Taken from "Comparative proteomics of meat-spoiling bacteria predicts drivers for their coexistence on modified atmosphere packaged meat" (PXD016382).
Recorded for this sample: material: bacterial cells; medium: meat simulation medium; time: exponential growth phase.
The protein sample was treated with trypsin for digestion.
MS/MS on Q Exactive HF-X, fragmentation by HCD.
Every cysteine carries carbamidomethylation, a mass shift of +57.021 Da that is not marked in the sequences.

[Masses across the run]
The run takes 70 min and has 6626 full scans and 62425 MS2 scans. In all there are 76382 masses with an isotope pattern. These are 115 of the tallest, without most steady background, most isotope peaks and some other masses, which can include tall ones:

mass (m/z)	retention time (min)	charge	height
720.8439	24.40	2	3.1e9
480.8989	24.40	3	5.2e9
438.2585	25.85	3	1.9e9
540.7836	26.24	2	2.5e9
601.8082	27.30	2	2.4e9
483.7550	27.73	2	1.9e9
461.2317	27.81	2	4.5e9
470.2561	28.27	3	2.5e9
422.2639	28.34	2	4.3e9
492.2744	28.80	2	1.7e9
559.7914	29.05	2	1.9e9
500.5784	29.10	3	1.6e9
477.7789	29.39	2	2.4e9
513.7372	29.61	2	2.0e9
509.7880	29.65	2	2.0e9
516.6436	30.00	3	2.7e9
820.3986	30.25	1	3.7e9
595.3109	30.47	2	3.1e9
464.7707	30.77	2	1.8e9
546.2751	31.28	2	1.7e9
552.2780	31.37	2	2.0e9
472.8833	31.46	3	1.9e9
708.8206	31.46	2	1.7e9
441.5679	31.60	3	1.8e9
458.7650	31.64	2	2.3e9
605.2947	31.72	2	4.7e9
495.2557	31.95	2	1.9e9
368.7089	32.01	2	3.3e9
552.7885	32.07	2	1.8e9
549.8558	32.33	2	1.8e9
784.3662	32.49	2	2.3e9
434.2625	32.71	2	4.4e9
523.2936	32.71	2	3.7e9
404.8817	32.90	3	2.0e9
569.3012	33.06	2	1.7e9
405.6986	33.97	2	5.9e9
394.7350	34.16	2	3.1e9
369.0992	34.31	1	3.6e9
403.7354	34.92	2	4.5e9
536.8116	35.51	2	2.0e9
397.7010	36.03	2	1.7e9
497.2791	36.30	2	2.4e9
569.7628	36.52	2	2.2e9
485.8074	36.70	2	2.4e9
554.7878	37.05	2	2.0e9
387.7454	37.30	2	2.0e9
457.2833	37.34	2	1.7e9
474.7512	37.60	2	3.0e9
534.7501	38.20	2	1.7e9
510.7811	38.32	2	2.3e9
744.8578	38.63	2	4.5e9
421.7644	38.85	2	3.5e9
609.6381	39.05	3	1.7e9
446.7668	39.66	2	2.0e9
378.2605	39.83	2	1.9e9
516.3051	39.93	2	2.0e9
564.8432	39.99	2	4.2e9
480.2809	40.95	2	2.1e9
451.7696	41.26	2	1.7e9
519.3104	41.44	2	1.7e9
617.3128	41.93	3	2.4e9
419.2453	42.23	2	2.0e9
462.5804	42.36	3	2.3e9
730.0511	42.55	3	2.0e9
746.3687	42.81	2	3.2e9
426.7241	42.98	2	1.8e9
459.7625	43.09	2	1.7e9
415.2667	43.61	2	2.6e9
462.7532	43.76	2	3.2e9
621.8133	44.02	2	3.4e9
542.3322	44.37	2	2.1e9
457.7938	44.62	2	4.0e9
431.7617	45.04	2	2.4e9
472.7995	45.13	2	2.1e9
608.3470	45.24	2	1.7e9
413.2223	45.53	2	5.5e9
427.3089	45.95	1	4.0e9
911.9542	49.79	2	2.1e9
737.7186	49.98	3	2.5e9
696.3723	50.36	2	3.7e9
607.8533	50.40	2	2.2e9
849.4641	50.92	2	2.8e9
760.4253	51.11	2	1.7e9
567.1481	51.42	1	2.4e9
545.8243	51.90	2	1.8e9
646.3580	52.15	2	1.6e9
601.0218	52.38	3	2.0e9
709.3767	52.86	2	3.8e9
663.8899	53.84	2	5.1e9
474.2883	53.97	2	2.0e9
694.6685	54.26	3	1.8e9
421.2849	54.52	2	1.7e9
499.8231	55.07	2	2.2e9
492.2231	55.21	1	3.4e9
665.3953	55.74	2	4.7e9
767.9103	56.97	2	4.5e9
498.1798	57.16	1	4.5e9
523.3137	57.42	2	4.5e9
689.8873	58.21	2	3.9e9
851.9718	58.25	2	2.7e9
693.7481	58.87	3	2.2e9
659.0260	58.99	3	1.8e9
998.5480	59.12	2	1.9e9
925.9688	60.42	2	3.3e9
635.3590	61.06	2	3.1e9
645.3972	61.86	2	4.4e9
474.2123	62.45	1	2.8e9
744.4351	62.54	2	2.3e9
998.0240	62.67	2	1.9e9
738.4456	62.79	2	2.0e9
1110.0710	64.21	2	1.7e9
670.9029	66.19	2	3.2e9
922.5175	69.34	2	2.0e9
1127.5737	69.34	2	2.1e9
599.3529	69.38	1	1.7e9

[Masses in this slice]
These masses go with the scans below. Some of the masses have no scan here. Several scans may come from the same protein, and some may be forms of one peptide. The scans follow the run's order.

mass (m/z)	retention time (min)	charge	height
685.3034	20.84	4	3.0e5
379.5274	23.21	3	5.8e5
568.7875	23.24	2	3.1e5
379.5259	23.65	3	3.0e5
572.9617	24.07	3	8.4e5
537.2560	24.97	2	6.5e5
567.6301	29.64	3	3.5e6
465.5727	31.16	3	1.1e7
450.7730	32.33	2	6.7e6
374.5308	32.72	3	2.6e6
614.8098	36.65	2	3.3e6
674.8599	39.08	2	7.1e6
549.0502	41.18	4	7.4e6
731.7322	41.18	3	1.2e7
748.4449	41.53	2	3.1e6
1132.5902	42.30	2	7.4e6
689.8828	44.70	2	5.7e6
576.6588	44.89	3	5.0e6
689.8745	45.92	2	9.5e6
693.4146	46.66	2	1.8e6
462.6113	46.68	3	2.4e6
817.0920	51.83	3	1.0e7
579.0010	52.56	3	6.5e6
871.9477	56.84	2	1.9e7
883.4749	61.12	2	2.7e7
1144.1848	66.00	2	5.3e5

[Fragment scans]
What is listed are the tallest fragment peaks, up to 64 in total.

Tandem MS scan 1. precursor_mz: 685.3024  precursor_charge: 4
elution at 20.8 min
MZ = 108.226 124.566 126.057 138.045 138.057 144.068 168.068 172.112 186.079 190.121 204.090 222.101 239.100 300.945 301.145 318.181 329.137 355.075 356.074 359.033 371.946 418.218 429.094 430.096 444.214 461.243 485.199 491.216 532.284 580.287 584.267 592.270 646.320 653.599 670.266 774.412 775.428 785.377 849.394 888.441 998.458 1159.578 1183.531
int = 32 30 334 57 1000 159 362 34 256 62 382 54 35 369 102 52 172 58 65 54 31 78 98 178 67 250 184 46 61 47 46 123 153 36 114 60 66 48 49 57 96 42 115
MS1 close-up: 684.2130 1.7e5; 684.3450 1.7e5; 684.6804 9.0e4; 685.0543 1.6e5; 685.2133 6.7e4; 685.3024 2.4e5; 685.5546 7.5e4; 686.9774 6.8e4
Candidate sequences: none found

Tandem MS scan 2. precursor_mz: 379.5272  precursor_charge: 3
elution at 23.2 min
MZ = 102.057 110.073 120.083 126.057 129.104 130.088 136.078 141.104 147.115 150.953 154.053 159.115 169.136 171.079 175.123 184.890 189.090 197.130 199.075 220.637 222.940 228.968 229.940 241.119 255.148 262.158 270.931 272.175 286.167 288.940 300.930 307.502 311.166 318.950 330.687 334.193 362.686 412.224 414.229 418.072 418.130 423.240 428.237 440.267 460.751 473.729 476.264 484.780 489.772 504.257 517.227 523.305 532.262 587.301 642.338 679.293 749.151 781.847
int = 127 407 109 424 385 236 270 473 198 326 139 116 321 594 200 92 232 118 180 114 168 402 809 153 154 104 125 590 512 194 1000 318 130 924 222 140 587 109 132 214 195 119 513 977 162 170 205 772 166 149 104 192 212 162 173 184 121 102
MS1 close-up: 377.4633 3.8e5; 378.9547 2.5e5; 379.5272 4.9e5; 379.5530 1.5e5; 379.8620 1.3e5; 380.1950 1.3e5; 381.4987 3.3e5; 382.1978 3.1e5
Candidate sequences:
1. ESPVHM[Oxidation]PAPR [0.99]
From: Cell division protein FtsL (ftsL, A0AAW9JUA3)
Peak annotations: y4+ 440.27 | y2+ 272.18 | y6++ 362.69 | imm(H) 110.07 | y8+++ 307.50 | a2+ 189.09 | y6-CH4SO++ 330.69 | b5-H2O+ 532.26 | y1+ 175.12 | y5-CH4SO+ 523.31 | b6-H2O+ 679.29 | b2-H2O+ 199.08 | y5+ 587.30 | y8++ 460.75 | y2-NH3+ 255.15 | y9++ 504.26 | PVH internal 334.19 | a1+ 102.06 | y4-NH3+ 423.24 | y4++ 220.64 | y7++ 412.22

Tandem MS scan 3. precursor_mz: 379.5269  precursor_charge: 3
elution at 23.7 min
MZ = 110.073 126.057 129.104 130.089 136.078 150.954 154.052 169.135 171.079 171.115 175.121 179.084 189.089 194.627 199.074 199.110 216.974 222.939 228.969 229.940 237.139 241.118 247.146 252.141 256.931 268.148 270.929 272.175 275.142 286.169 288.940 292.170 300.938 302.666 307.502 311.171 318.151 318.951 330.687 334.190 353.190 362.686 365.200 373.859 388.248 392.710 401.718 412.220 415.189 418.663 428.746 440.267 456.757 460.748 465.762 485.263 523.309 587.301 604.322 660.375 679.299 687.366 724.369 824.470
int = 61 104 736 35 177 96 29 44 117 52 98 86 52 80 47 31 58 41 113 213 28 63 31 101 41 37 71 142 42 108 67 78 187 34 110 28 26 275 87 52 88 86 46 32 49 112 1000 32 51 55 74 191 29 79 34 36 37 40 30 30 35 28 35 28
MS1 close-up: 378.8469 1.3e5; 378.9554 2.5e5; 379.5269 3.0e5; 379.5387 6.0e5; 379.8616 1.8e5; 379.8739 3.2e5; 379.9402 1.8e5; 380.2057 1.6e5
Same precursor as scan 2 and at about the same time. Recurring here: scan 2's y1+, y2+, y4+, y5+, y6++, y7++, y8++ and y8+++.
Candidate sequences:
1. ESPVHM[Oxidation]PAPR [0.90]
From: Cell division protein FtsL (ftsL, A0AAW9JUA3)
Peak annotations: y4+ 440.27 | y2+ 272.18 | y8+++ 307.50 | y1+ 175.12 | y6-CH4SO++ 330.69 | y6++ 362.69 | y8++ 460.75 | y8-CH4SO++ 428.75 | imm(H) 110.07 | a2+ 189.09 | b2-H2O+ 199.07 | y5+ 587.30 | y5-CH4SO+ 523.31 | y6+ 724.37 | b6-H2O+ 679.30 | y7++ 412.22

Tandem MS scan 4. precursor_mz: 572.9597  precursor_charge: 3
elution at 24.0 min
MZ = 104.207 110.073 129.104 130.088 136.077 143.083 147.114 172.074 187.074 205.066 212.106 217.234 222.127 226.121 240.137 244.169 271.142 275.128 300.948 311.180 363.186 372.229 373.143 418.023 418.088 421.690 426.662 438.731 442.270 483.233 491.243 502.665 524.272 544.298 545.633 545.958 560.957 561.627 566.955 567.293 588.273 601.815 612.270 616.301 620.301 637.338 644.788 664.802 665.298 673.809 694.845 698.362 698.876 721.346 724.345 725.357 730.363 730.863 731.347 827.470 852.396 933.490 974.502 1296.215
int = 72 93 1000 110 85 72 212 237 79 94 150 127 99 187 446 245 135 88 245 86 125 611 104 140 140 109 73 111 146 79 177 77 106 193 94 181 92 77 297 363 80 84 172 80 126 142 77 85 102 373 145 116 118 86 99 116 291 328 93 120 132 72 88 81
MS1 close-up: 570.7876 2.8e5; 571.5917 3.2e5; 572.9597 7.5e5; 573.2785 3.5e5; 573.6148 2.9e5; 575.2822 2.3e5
Candidate sequences:
1. EKADADIM[Oxidation]EQKPTPK [0.99]
From: P-type Ca(2+) transporter (RAK27_10115, A0AAW9JZU6)
Peak annotations: y1-H2O+ 129.10 | b2-H2O+ 240.14 | p-NH3+++ 567.29 | y13++ 13C 730.86 | p-H2O+++ 566.96 | y13++ 730.36 | y2+ 244.17 | y1+ 147.11 | y9++ 544.30 | b6-H2O+ 612.27 | y4+ 442.27 | y12++ 694.85 | y11++ 637.34 | b7-H2O++ 363.19 | y7+ 827.47 | y13-CH4SO++ 698.36 | b7-H2O+ 725.36 | y1-NH3+ 130.09 | y8+ 974.50 | b3-H2O+ 311.18 | y10++ 601.82

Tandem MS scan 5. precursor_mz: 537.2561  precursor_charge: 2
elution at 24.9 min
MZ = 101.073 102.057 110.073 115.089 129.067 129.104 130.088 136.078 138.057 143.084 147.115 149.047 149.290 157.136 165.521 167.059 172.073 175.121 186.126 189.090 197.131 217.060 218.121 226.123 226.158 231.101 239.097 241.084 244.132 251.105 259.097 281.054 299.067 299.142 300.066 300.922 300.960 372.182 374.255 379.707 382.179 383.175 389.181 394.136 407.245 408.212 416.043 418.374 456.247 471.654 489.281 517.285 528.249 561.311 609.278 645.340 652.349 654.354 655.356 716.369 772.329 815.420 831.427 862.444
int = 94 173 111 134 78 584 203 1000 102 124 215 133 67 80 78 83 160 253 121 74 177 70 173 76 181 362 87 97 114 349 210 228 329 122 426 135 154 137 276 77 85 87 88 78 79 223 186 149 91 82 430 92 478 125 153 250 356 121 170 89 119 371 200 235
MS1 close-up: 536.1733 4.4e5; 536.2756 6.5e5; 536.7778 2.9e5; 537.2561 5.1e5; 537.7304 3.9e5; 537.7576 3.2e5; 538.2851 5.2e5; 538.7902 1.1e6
Candidate sequences:
1. EEYYDAKR [0.80]
From: HpcH/HpaI aldolase/citrate lyase family protein (RAK27_13175, A0AAW9JWD8), if the peptide is right
Peak annotations: imm(Y) 136.08 | p-H2O++ 528.25 | y4+ 489.28 | y6+ 815.42 | a2+ 231.10 | y5+ 652.35 | y3+ 374.26 | y1+ 175.12 | y6++ 408.21 | b2+ 259.10 | a1+ 102.06 | b2-H2O+ 241.08

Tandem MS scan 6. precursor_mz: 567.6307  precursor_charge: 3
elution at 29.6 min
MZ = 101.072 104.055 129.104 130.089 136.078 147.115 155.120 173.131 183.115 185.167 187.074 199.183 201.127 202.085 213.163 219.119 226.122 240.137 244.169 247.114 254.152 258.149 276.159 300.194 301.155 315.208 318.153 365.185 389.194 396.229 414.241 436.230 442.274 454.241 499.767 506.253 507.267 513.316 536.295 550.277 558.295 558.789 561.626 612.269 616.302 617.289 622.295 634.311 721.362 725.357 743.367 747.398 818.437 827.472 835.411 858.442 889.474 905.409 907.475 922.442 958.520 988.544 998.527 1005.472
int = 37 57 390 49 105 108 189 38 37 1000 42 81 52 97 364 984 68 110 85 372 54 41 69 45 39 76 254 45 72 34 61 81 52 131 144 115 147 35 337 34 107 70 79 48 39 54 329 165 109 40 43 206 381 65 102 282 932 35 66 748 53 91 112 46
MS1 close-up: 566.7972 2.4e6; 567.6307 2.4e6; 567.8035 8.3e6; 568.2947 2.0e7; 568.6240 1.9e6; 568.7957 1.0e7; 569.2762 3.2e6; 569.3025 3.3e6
Compared with scan 4, this peptide measures about 15.99 Da lighter. Recurring here: that scan's y1+, y2+, y4+ and y7+. Shifted by that mass: scan 4's y8+ to 958.52.
Candidate sequences:
1. EKADADIMEQKPTPK [0.90]
From: P-type Ca(2+) transporter (RAK27_10115, A0AAW9JZU6)
Peak annotations: y1-H2O+ 129.10 | b2-H2O+ 240.14 | y1+ 147.12 | y2+ 244.17 | p-H2O+++ 561.63 | y7+ 827.47 | y7++ 414.24 | imm(M) 104.06 | y8+ 958.52 | y4+ 442.27 | y1-NH3+ 130.09 | b6-H2O+ 612.27 | b7+ 743.37 | b2+ 258.15 | b7-H2O+ 725.36 | imm(Q) 101.07
Further peaks fit a co-eluting peptide: M[Oxidation]VAAIQTEEK [z=2] - b2+ 247.11 | y2+ 276.16 | b3+ 318.15 | b4+ 389.19 | y4+ 506.25 | y5+ 634.31 | y6+ 747.40 | y7+ 818.44 | y8+ 889.47 | y9+ 988.54

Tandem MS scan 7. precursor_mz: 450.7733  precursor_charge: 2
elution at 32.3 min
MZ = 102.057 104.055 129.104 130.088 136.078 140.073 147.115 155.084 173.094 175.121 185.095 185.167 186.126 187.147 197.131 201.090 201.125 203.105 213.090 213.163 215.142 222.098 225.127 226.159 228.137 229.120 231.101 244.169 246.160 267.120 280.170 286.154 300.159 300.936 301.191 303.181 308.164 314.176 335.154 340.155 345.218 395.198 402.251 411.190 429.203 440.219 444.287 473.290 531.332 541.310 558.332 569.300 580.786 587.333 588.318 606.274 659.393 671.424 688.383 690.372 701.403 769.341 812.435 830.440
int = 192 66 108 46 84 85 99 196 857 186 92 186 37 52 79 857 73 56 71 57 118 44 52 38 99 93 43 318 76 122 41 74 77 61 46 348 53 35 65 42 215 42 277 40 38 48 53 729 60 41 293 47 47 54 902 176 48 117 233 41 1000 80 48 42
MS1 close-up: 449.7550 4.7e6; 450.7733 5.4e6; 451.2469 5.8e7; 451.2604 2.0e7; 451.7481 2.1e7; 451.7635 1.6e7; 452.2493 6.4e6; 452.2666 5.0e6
Candidate sequences:
1. VLTNNLAR [0.98]
From: Cell division protein FtsL (ftsL, A0AAW9JUA3)
Peak annotations: y4+ 473.29 | y6+ 688.38 | y1+ 175.12 | a2+ 185.17 | y2+ 246.16 | b2+ 213.16 | y5+ 587.33

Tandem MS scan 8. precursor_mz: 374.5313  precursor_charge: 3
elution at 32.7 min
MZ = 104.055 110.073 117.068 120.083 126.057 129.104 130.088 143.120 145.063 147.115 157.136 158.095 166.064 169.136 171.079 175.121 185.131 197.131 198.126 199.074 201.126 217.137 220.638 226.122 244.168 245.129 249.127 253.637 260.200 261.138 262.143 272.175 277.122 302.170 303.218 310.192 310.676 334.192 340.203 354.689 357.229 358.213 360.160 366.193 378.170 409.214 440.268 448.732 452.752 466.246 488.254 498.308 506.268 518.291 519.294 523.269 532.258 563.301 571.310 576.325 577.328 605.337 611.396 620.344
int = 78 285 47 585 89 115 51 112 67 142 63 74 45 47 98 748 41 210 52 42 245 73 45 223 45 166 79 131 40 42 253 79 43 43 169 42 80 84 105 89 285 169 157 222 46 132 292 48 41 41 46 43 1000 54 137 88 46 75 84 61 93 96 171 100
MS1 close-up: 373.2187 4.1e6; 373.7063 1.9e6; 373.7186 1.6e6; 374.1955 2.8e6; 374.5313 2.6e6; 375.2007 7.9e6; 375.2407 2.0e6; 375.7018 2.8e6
Candidate sequences:
1. ESPVHMPAPR selected as M+1 [0.99]
From: Cell division protein FtsL (ftsL, A0AAW9JUA3)
Peak annotations: y1+ 175.12 | y4+ 440.27 | imm(H) 110.07 | y6++ 354.69 | PVH internal 334.19 | y5+ 571.31 | y2+ 272.18 | imm(M) 104.06 | y1-NH3+ 158.10 | b5-H2O+ 532.26 | y4++ 220.64 | y8+++ 302.17 | b2-H2O+ 199.07 | y8++ 452.75

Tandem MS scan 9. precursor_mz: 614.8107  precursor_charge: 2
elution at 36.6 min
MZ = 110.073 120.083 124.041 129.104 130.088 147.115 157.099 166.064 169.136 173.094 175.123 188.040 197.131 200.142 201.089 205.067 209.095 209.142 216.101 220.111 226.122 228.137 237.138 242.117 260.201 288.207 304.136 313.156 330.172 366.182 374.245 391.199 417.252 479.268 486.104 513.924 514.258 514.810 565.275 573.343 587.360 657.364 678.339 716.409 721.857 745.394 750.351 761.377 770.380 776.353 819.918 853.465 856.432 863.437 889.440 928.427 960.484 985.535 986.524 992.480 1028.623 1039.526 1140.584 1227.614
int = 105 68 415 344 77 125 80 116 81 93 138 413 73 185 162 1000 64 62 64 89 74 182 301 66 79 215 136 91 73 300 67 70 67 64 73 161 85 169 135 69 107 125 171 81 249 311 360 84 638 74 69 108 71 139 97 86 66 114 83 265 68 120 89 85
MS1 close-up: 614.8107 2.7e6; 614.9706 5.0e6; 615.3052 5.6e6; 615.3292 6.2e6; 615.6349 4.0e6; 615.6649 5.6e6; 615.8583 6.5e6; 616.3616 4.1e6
Candidate sequences:
1. VHEIPFDSER [0.99]
From: P-type Ca(2+) transporter (RAK27_10115, A0AAW9JZU6)
Peak annotations: y6+ 750.35 | b2+ 237.14 | b3+ 366.18 | y8+ 992.48 | y7+ 863.44 | y1+ 175.12 | y9++ 565.28 | imm(H) 110.07 | y3+ 391.20 | imm(F) 120.08 | b4+ 479.27 | a2+ 209.14
Further peaks fit a co-eluting peptide: GM[Oxidation]VPSGASTGEHEAVELR [z=3] - b2+ 205.07 | y2+ 288.21 | b3+ 304.14 | y3+ 417.25 | y5+ 587.36 | y7+ 853.47 | y9+ 1039.53 | y10+ 1140.58 | y11+ 1227.61

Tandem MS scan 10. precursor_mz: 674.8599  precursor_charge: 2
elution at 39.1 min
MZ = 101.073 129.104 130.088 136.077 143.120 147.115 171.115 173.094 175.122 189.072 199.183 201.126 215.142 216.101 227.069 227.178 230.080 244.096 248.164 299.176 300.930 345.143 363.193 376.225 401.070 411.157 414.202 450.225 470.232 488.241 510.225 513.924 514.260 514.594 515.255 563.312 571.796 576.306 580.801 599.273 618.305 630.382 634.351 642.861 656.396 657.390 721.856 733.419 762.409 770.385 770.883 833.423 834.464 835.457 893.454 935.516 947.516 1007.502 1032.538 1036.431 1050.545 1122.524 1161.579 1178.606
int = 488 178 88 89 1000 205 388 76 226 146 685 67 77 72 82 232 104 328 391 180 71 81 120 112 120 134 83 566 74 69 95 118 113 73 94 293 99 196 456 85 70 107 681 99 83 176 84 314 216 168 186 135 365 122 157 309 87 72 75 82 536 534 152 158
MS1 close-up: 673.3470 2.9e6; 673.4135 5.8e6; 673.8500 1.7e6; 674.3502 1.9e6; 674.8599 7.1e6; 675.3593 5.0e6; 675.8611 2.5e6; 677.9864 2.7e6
Candidate sequences:
1. GIQDTTVAISDTK [0.99]
From: Cell division protein FtsL (ftsL, A0AAW9JUA3)
Peak annotations: a2+ 143.12 | y6+ 634.35 | y4+ 450.23 | y10+ 1050.55 | imm(Q) 101.07 | y11-H2O++ 580.80 | y2+ 248.16 | b2+ 171.12 | y8+ 834.46 | QD internal 244.10 | y7+ 733.42 | y9+ 935.52 | y5+ 563.31 | y1+ 147.12 | b3+ 299.18 | y1-H2O+ 129.10 | y11+ 1178.61 | y11-NH3+ 1161.58 | y3+ 363.19 | b5+ 515.26 | y1-NH3+ 130.09 | b6-NH3+ 599.27 | b4+ 414.20 | QDT internal 345.14 | y10-H2O+ 1032.54 | QD-CO internal 216.10 | TV internal 201.13

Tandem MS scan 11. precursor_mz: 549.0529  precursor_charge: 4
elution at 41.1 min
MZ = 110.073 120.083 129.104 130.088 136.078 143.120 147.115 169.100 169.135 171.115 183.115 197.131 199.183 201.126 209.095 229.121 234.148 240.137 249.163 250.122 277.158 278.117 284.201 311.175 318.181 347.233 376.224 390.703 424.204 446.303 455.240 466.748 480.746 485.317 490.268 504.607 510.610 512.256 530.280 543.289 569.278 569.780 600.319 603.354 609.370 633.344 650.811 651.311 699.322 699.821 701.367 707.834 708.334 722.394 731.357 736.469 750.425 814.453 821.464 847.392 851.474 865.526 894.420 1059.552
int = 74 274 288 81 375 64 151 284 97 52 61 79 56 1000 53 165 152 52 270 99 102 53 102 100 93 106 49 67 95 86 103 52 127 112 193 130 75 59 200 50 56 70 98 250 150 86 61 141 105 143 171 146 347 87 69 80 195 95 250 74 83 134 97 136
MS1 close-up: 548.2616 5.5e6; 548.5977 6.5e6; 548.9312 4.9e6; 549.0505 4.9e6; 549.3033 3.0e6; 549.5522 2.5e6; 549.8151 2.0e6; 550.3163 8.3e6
Candidate sequences:
1. TCIHPTHIVPVNSQYVISK [0.90]
From: HpcH/HpaI aldolase/citrate lyase family protein (RAK27_13175, A0AAW9JWD8)
Peak annotations: imm(Y) 136.08 | y1-H2O+ 129.10 | b9++ 530.28 | y2+ 234.15 | y1+ 147.12 | y5+ 609.37 | b9+ 1059.55 | b8++ 480.75 | y3+ 347.23 | PVN internal 311.18 | b7++ 424.20 | y4+ 446.30 | y1-NH3+ 130.09 | b7+ 847.39 | imm(H) 110.07

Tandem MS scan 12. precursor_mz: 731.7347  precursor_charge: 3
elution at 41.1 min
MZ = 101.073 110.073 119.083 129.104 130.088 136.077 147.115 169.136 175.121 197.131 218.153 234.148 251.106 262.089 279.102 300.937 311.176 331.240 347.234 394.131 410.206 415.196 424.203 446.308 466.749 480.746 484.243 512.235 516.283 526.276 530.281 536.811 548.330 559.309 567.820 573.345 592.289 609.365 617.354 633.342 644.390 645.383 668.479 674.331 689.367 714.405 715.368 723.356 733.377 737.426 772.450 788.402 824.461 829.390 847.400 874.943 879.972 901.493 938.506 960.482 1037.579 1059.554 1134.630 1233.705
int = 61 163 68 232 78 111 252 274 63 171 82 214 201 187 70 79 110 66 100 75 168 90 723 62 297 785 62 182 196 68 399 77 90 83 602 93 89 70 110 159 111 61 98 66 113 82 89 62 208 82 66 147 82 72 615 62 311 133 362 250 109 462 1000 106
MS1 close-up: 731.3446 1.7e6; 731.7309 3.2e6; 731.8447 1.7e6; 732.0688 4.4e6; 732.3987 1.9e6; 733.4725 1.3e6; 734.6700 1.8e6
Same neutral mass as scan 11, in a different charge state and at about the same time. The peaks in common include that scan's b8++, b9+, b9++, y1+, y2+, y3+, y4+ and y5+.
Candidate sequences:
1. TCIHPTHIVPVNSQYVISK [0.99]
From: HpcH/HpaI aldolase/citrate lyase family protein (RAK27_13175, A0AAW9JWD8)
Peak annotations: y10+ 1134.63 | b8++ 480.75 | b7++ 424.20 | b7+ 847.40 | y10++ 567.82 | b9+ 1059.55 | b9++ 530.28 | y8+ 938.51 | VP-CO internal 169.14 | y1+ 147.12 | b8+ 960.48 | y1-H2O+ 129.10 | y2+ 234.15 | b2+ 262.09 | b4+ 512.24 | VP internal 197.13 | imm(H) 110.07 | y16-NH3++ 901.49 | imm(Y) 136.08 | PVN internal 311.18 | y11++ 617.35 | y9+ 1037.58 | y11+ 1233.71 | y3+ 347.23 | PTHIV internal 548.33 | b7-H2O++ 415.20 | y10-NH3++ 559.31 | y6+ 737.43 | y7+ 824.46 | y1-NH3+ 130.09 | b7-H2O+ 829.39 | y5+ 609.37 | y4+ 446.31 | a4+ 484.24 | imm(Q) 101.07 | PTHIVP internal 645.38

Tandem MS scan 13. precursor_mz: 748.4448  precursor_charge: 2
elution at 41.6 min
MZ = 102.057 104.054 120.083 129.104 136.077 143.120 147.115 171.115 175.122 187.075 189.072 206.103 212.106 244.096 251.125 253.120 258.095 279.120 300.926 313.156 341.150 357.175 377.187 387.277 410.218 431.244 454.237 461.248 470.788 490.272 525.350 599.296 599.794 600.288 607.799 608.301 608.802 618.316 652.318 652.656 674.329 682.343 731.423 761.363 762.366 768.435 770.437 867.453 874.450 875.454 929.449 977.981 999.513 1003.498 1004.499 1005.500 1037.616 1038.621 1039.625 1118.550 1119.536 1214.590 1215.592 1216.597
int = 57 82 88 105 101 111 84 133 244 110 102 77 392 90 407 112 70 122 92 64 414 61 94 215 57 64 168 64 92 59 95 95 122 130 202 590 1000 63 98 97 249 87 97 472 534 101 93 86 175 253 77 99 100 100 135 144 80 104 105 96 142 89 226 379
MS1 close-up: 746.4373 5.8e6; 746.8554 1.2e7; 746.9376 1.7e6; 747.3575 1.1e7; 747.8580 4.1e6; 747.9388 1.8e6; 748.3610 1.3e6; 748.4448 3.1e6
Candidate sequences: unknown

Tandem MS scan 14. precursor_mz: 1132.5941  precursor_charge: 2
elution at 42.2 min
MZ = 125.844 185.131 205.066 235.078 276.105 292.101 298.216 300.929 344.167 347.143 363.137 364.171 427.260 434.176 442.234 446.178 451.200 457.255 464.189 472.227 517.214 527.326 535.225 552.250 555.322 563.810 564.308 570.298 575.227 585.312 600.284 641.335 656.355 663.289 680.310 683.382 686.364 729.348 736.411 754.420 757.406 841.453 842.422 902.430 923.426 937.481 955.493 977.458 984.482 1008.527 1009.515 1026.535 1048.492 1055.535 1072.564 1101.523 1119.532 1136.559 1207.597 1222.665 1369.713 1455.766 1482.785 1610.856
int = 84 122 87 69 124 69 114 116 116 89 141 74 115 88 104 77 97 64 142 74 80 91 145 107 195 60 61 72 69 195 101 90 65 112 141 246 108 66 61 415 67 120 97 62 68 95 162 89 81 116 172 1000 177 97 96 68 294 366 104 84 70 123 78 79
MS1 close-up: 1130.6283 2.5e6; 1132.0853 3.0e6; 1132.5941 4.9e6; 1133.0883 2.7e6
Candidate sequences: unidentified

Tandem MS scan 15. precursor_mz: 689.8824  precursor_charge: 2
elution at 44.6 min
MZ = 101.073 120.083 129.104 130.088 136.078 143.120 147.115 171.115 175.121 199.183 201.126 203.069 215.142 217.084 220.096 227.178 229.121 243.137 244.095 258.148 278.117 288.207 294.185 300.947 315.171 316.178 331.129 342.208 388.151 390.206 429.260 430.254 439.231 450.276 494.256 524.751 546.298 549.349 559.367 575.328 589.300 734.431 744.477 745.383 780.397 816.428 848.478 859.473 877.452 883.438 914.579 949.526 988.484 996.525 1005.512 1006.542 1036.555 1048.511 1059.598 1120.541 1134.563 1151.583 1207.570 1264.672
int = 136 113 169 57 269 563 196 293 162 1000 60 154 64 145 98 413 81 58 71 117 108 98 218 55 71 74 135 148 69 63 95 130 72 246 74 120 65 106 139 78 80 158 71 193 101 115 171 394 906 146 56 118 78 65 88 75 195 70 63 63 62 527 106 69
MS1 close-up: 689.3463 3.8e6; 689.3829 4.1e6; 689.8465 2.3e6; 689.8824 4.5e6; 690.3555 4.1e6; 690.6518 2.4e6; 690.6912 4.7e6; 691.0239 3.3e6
Candidate sequences:
1. ILDSTNGQVGVFK selected as M+1 [0.99]
From: HpcH/HpaI aldolase/citrate lyase family protein (RAK27_13175, A0AAW9JWD8)
Peak annotations: a2+ 199.18 | y11+ 1151.58 | b2+ 227.18 | y4+ 450.28 | y2+ 294.19 | y1+ 147.12 | y10+ 1036.56 | y8+ 848.48 | y1-H2O+ 129.10 | y7+ 734.43 | b3+ 342.21 | imm(Q) 101.07 | y9+ 949.53 | imm(F) 120.08 | y5+ 549.35 | y12+ 1264.67 | y11-NH3+ 1134.56 | y1-NH3+ 130.09

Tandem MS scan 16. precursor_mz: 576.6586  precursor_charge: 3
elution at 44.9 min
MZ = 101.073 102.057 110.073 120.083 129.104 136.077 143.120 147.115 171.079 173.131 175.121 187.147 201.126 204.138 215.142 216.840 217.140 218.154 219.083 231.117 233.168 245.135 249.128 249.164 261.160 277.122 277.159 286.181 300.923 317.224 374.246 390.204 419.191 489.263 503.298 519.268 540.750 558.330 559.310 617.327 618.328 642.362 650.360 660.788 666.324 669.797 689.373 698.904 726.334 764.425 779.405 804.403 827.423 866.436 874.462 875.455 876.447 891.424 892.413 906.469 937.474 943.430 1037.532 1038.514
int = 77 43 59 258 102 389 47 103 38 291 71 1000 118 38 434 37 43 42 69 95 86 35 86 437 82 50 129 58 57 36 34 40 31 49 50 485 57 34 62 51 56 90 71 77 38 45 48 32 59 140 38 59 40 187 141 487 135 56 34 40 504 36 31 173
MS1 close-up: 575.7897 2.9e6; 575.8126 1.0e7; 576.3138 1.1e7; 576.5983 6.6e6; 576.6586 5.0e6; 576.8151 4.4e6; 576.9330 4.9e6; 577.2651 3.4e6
Candidate sequences:
1. TVMITGDHIVTASAIAK [0.40]
From: P-type Ca(2+) transporter (RAK27_10115, A0AAW9JZU6), if the peptide is right
Peak annotations: a2+ 173.13 | y15++ 764.43 | b2+ 201.13 | y1+ 147.12 | y1-H2O+ 129.10 | y13++ 642.36 | imm(H) 110.07 | y2+ 218.15 | y14++ 698.90
Further peaks fit a co-eluting peptide: TLASEFEQVK [z=2] - b2+ 215.14 | b3+ 286.18 | y3+ 374.25 | y5+ 650.36 | y6+ 779.41 | y7+ 866.44 | y8+ 937.47

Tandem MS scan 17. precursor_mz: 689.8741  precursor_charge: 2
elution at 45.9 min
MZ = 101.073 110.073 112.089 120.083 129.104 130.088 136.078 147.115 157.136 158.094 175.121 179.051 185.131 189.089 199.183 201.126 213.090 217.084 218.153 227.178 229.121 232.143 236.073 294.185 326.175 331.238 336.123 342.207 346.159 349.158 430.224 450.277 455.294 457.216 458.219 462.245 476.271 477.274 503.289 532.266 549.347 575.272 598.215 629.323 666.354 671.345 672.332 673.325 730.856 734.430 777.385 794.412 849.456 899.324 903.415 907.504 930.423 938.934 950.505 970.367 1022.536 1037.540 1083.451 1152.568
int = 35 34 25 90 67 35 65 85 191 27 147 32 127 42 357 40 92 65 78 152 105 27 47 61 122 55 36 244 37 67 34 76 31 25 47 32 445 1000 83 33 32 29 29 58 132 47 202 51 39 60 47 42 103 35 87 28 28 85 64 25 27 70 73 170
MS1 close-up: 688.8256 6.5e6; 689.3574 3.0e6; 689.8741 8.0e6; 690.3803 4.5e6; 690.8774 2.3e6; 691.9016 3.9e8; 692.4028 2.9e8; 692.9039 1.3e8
Candidate sequences:
1. ILDSTN[Deamidated]GQVGVFK [0.99]
From: HpcH/HpaI aldolase/citrate lyase family protein (RAK27_13175, A0AAW9JWD8)
Peak annotations: a2+ 199.18 | b3+ 342.21 | y11+ 1152.57 | b2+ 227.18 | y8+ 849.46 | imm(F) 120.08 | y1+ 147.12 | y4+ 450.28 | y10+ 1037.54 | y1-H2O+ 129.10 | y9+ 950.51 | y2+ 294.19 | y7+ 734.43 | imm(Q) 101.07 | y1-NH3+ 130.09 | y5+ 549.35

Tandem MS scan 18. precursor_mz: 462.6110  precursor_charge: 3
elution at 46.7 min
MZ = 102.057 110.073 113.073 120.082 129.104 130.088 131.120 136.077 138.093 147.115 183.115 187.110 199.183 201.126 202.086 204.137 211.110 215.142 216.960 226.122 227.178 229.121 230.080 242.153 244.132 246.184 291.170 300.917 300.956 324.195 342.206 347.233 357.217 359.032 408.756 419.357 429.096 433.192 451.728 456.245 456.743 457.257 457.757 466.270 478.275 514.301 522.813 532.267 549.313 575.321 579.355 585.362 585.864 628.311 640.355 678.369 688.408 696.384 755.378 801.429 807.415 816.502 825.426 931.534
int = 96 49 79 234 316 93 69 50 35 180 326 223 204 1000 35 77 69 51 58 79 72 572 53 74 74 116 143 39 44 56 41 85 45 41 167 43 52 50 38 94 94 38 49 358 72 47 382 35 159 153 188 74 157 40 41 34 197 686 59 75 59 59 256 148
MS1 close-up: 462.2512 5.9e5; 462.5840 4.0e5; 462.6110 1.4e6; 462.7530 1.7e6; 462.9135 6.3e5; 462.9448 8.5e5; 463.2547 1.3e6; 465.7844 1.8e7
Candidate sequences:
1. EVLLDKLNGISGK [0.99]
From: HpcH/HpaI aldolase/citrate lyase family protein (RAK27_13175, A0AAW9JWD8)
Peak annotations: a2+ 201.13 | b2+ 229.12 | y10++ 522.81 | y9++ 466.27 | y1-H2O+ 129.10 | y2-NH3+ 187.11 | LL-CO internal 199.18 | y7+ 688.41 | y11++ 579.36 | y1+ 147.12 | y8++ 408.76 | y6+ 575.32 | y9+ 931.53 | y3+ 291.17 | a1+ 102.06 | y1-NH3+ 130.09 | y2+ 204.14 | DK internal 244.13 | LL internal 227.18 | b2-H2O+ 211.11 | y8+ 816.50 | b3-H2O+ 324.20 | y9-NH3++ 457.76 | y10-NH3++ 514.30 | LDK internal 357.22 | b3+ 342.21
Further peaks fit a co-eluting peptide: VEFAMTVK [z=2] - y2+ 246.18 | y3+ 347.23 | y4+ 478.28 | y5+ 549.31 | y6+ 696.38 | y7+ 825.43

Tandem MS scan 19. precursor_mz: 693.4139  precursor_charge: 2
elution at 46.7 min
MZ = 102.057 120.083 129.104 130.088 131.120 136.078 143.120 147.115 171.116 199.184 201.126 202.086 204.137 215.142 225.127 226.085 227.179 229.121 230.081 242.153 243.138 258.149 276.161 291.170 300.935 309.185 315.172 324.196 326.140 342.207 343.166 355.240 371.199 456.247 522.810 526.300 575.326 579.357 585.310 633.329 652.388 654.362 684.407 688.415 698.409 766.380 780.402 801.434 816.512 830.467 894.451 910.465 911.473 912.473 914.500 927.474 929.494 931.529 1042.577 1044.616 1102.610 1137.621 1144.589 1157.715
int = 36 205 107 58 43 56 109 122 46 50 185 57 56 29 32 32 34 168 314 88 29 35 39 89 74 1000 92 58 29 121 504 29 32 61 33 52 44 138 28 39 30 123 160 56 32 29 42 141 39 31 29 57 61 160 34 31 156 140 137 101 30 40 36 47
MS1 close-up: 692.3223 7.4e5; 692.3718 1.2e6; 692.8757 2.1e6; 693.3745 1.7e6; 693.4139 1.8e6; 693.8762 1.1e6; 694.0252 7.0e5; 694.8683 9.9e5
Same neutral mass as scan 18, in a different charge state and at about the same time. Recurring here: scan 18's y2+, y3+, y6+, y7+, y8+, y9+, y10++ and y11++.
Candidate sequences:
1. EVLLDKLNGISGK [0.99]
From: HpcH/HpaI aldolase/citrate lyase family protein (RAK27_13175, A0AAW9JWD8)
Peak annotations: a2+ 201.13 | b2+ 229.12 | p-H2O++ 684.41 | y9+ 931.53 | y11++ 579.36 | y1+ 147.12 | b3+ 342.21 | y1-H2O+ 129.10 | y10+ 1044.62 | GISG internal 315.17 | y3+ 291.17 | y1-NH3+ 130.09 | b3-H2O+ 324.20 | y7+ 688.42 | y2+ 204.14 | y11+ 1157.72 | y6+ 575.33 | y8+ 816.51 | a1+ 102.06 | GIS internal 258.15 | y9-NH3+ 914.50 | y10++ 522.81 | b6+ 698.41
Further peaks fit a co-eluting peptide: NDLIQFGAHLEK [z=2] - b2+ 230.08 | y2+ 276.16 | b3+ 343.17 | y6+ 654.36 | y7+ 801.43 | y8+ 929.49 | y9+ 1042.58

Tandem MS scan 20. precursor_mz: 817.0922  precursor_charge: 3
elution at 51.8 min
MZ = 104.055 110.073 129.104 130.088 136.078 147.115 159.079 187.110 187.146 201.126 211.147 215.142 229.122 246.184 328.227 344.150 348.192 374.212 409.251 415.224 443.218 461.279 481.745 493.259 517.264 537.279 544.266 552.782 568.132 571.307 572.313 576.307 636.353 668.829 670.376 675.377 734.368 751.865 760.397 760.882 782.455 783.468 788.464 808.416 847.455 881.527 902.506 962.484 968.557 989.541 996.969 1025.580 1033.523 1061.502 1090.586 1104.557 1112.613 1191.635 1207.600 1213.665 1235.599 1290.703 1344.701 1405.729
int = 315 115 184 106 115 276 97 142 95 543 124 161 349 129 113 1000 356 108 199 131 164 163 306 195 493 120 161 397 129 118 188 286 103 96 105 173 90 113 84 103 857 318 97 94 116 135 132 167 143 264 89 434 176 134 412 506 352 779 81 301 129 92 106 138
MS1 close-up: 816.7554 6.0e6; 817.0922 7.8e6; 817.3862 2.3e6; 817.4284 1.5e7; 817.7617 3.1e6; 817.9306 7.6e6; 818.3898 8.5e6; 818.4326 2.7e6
Candidate sequences: unassigned

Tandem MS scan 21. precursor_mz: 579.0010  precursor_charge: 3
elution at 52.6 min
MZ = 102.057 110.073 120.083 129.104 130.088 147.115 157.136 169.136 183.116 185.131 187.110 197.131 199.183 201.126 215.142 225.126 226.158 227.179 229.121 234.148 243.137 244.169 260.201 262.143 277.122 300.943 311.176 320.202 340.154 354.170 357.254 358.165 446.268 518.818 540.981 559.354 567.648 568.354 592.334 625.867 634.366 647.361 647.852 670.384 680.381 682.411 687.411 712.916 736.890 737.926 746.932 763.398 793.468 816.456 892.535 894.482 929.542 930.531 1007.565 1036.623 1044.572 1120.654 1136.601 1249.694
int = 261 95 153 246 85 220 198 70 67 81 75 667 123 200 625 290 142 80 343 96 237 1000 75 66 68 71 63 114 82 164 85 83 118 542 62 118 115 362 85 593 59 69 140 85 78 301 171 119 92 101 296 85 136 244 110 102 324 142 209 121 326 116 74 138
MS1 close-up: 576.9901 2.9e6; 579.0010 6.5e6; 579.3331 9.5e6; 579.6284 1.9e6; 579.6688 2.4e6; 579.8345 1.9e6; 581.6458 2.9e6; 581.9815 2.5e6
Candidate sequences:
1. ELEIDVPLRSPEIPK [0.99]
From: Cell division protein FtsL (ftsL, A0AAW9JUA3)
Peak annotations: y2+ 244.17 | VP internal 197.13 | a2+ 215.14 | y11++ 625.87 | y9++ 518.82 | y10++ 568.35 | ID internal 229.12 | y12++ 682.41 | y13++ 746.93 | b2-H2O+ 225.13 | a1+ 102.06 | y1-H2O+ 129.10 | b2+ 243.14 | y1+ 147.12 | ID-CO internal 201.13 | b3-H2O+ 354.17 | y2-H2O+ 226.16 | b11+ 1249.69 | y9+ 1036.62 | y13-H2O++ 737.93 | y3+ 357.25 | y1-NH3+ 130.09 | y6+ 670.38 | EID internal 358.17 | EID-H2O internal 340.15 | PLRSPE internal 680.38 | VP-CO internal 169.14

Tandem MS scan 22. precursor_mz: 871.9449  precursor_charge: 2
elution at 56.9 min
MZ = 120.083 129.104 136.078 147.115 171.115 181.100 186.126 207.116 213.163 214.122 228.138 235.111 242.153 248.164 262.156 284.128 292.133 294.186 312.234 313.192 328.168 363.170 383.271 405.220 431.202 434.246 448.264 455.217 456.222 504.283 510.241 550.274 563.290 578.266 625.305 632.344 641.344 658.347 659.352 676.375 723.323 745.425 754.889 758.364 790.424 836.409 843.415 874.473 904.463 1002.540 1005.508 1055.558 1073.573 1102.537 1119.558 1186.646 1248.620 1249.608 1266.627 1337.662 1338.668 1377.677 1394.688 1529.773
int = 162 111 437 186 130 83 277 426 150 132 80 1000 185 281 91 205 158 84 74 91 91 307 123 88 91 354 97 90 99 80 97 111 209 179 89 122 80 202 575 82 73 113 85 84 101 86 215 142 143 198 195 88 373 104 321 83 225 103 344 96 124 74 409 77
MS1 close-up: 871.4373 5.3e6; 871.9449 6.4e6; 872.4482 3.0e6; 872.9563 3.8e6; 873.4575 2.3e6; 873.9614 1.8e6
Candidate sequences:
1. NVNDNLAQEIQELSR [0.90]
From: Cell division protein FtsL (ftsL, A0AAW9JUA3)
Peak annotations: y9+ 1073.57 | a2+ 186.13 | y8+ 1002.54 | y7+ 874.47 | b2+ 214.12 | y5+ 632.34 | y6+ 745.43 | b3+ 328.17 | y2+ 262.16 | y9-H2O+ 1055.56 | y10+ 1186.65 | y4+ 504.28 | y13+ 1529.77
Further peaks fit a co-eluting peptide: YAIGAFNTNNLEWTK [z=2] - y1+ 147.12 | b2+ 235.11 | y2+ 248.16 | b4+ 405.22 | y3+ 434.25 | y4+ 563.29 | y5+ 676.38 | y6+ 790.42 | y7+ 904.46 | y8+ 1005.51 | y9+ 1119.56 | y10+ 1266.63 | y11+ 1337.66 | y12+ 1394.69

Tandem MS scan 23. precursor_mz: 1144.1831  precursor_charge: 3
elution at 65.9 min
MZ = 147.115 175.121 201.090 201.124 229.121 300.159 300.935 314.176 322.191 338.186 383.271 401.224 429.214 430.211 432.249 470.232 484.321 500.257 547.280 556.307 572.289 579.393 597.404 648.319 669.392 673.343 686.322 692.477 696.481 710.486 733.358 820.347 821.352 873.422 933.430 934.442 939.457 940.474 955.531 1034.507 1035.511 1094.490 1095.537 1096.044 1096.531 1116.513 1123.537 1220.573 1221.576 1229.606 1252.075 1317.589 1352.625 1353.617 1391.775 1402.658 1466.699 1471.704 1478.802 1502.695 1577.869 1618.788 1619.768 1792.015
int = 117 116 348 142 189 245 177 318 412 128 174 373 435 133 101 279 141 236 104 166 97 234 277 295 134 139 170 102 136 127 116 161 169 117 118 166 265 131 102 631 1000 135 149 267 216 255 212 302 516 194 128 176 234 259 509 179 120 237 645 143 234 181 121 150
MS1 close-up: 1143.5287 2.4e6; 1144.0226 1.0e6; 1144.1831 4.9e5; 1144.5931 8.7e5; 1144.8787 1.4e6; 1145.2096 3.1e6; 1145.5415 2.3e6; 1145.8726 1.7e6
Candidate sequences: not identified

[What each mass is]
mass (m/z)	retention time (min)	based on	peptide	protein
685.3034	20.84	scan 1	no label	-
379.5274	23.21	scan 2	ESPVHM[Oxidation]PAPR	ftsL
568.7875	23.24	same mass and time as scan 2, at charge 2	ESPVHM[Oxidation]PAPR	ftsL
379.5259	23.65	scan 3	ESPVHM[Oxidation]PAPR	ftsL
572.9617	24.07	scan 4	EKADADIM[Oxidation]EQKPTPK	P-type Ca(2+) transporter (A0AAW9JZU6)
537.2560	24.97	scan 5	EEYYDAKR (uncertain)	HpcH/HpaI aldolase/citrate lyase family protein (A0AAW9JWD8), if the peptide is right
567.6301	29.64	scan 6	EKADADIMEQKPTPK	P-type Ca(2+) transporter (A0AAW9JZU6)
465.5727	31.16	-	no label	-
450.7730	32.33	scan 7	VLTNNLAR	ftsL
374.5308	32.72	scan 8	ESPVHMPAPR selected as M+1	ftsL
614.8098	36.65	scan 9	VHEIPFDSER	P-type Ca(2+) transporter (A0AAW9JZU6)
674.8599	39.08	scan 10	GIQDTTVAISDTK	ftsL
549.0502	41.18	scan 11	TCIHPTHIVPVNSQYVISK	HpcH/HpaI aldolase/citrate lyase family protein (A0AAW9JWD8)
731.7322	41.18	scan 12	TCIHPTHIVPVNSQYVISK	HpcH/HpaI aldolase/citrate lyase family protein (A0AAW9JWD8)
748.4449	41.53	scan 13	no label	-
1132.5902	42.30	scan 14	no label	-
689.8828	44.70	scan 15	ILDSTNGQVGVFK selected as M+1	HpcH/HpaI aldolase/citrate lyase family protein (A0AAW9JWD8)
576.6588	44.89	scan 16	TVMITGDHIVTASAIAK (only a guess)	P-type Ca(2+) transporter (A0AAW9JZU6), if the peptide is right
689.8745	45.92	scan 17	ILDSTN[Deamidated]GQVGVFK	HpcH/HpaI aldolase/citrate lyase family protein (A0AAW9JWD8)
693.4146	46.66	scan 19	EVLLDKLNGISGK	HpcH/HpaI aldolase/citrate lyase family protein (A0AAW9JWD8)
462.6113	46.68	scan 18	EVLLDKLNGISGK	HpcH/HpaI aldolase/citrate lyase family protein (A0AAW9JWD8)
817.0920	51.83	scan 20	no label	-
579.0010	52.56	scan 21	ELEIDVPLRSPEIPK	ftsL
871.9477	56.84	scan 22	NVNDNLAQEIQELSR	ftsL
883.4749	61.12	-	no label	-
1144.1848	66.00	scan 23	no label	-

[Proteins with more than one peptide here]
- Scans 2, 3, 7, 8, 10, 21 and 22: 5 peptides of Cell division protein FtsL (ftsL, A0AAW9JUA3). These scans cover residues 2-34 and 73-100 of its 125 residues.
- Scans 4, 6 and 9: 2 peptides of P-type Ca(2+) transporter (RAK27_10115, A0AAW9JZU6). These scans cover residues 419-428 and 718-732 of its 877 residues. Scan 16 may belong here too.
- Scans 11, 12, 15, 17, 18 and 19: 3 peptides of HpcH/HpaI aldolase/citrate lyase family protein (RAK27_13175, A0AAW9JWD8). These scans cover residues 309-340 and 349-361 of its 409 residues. Scan 5 may belong here too.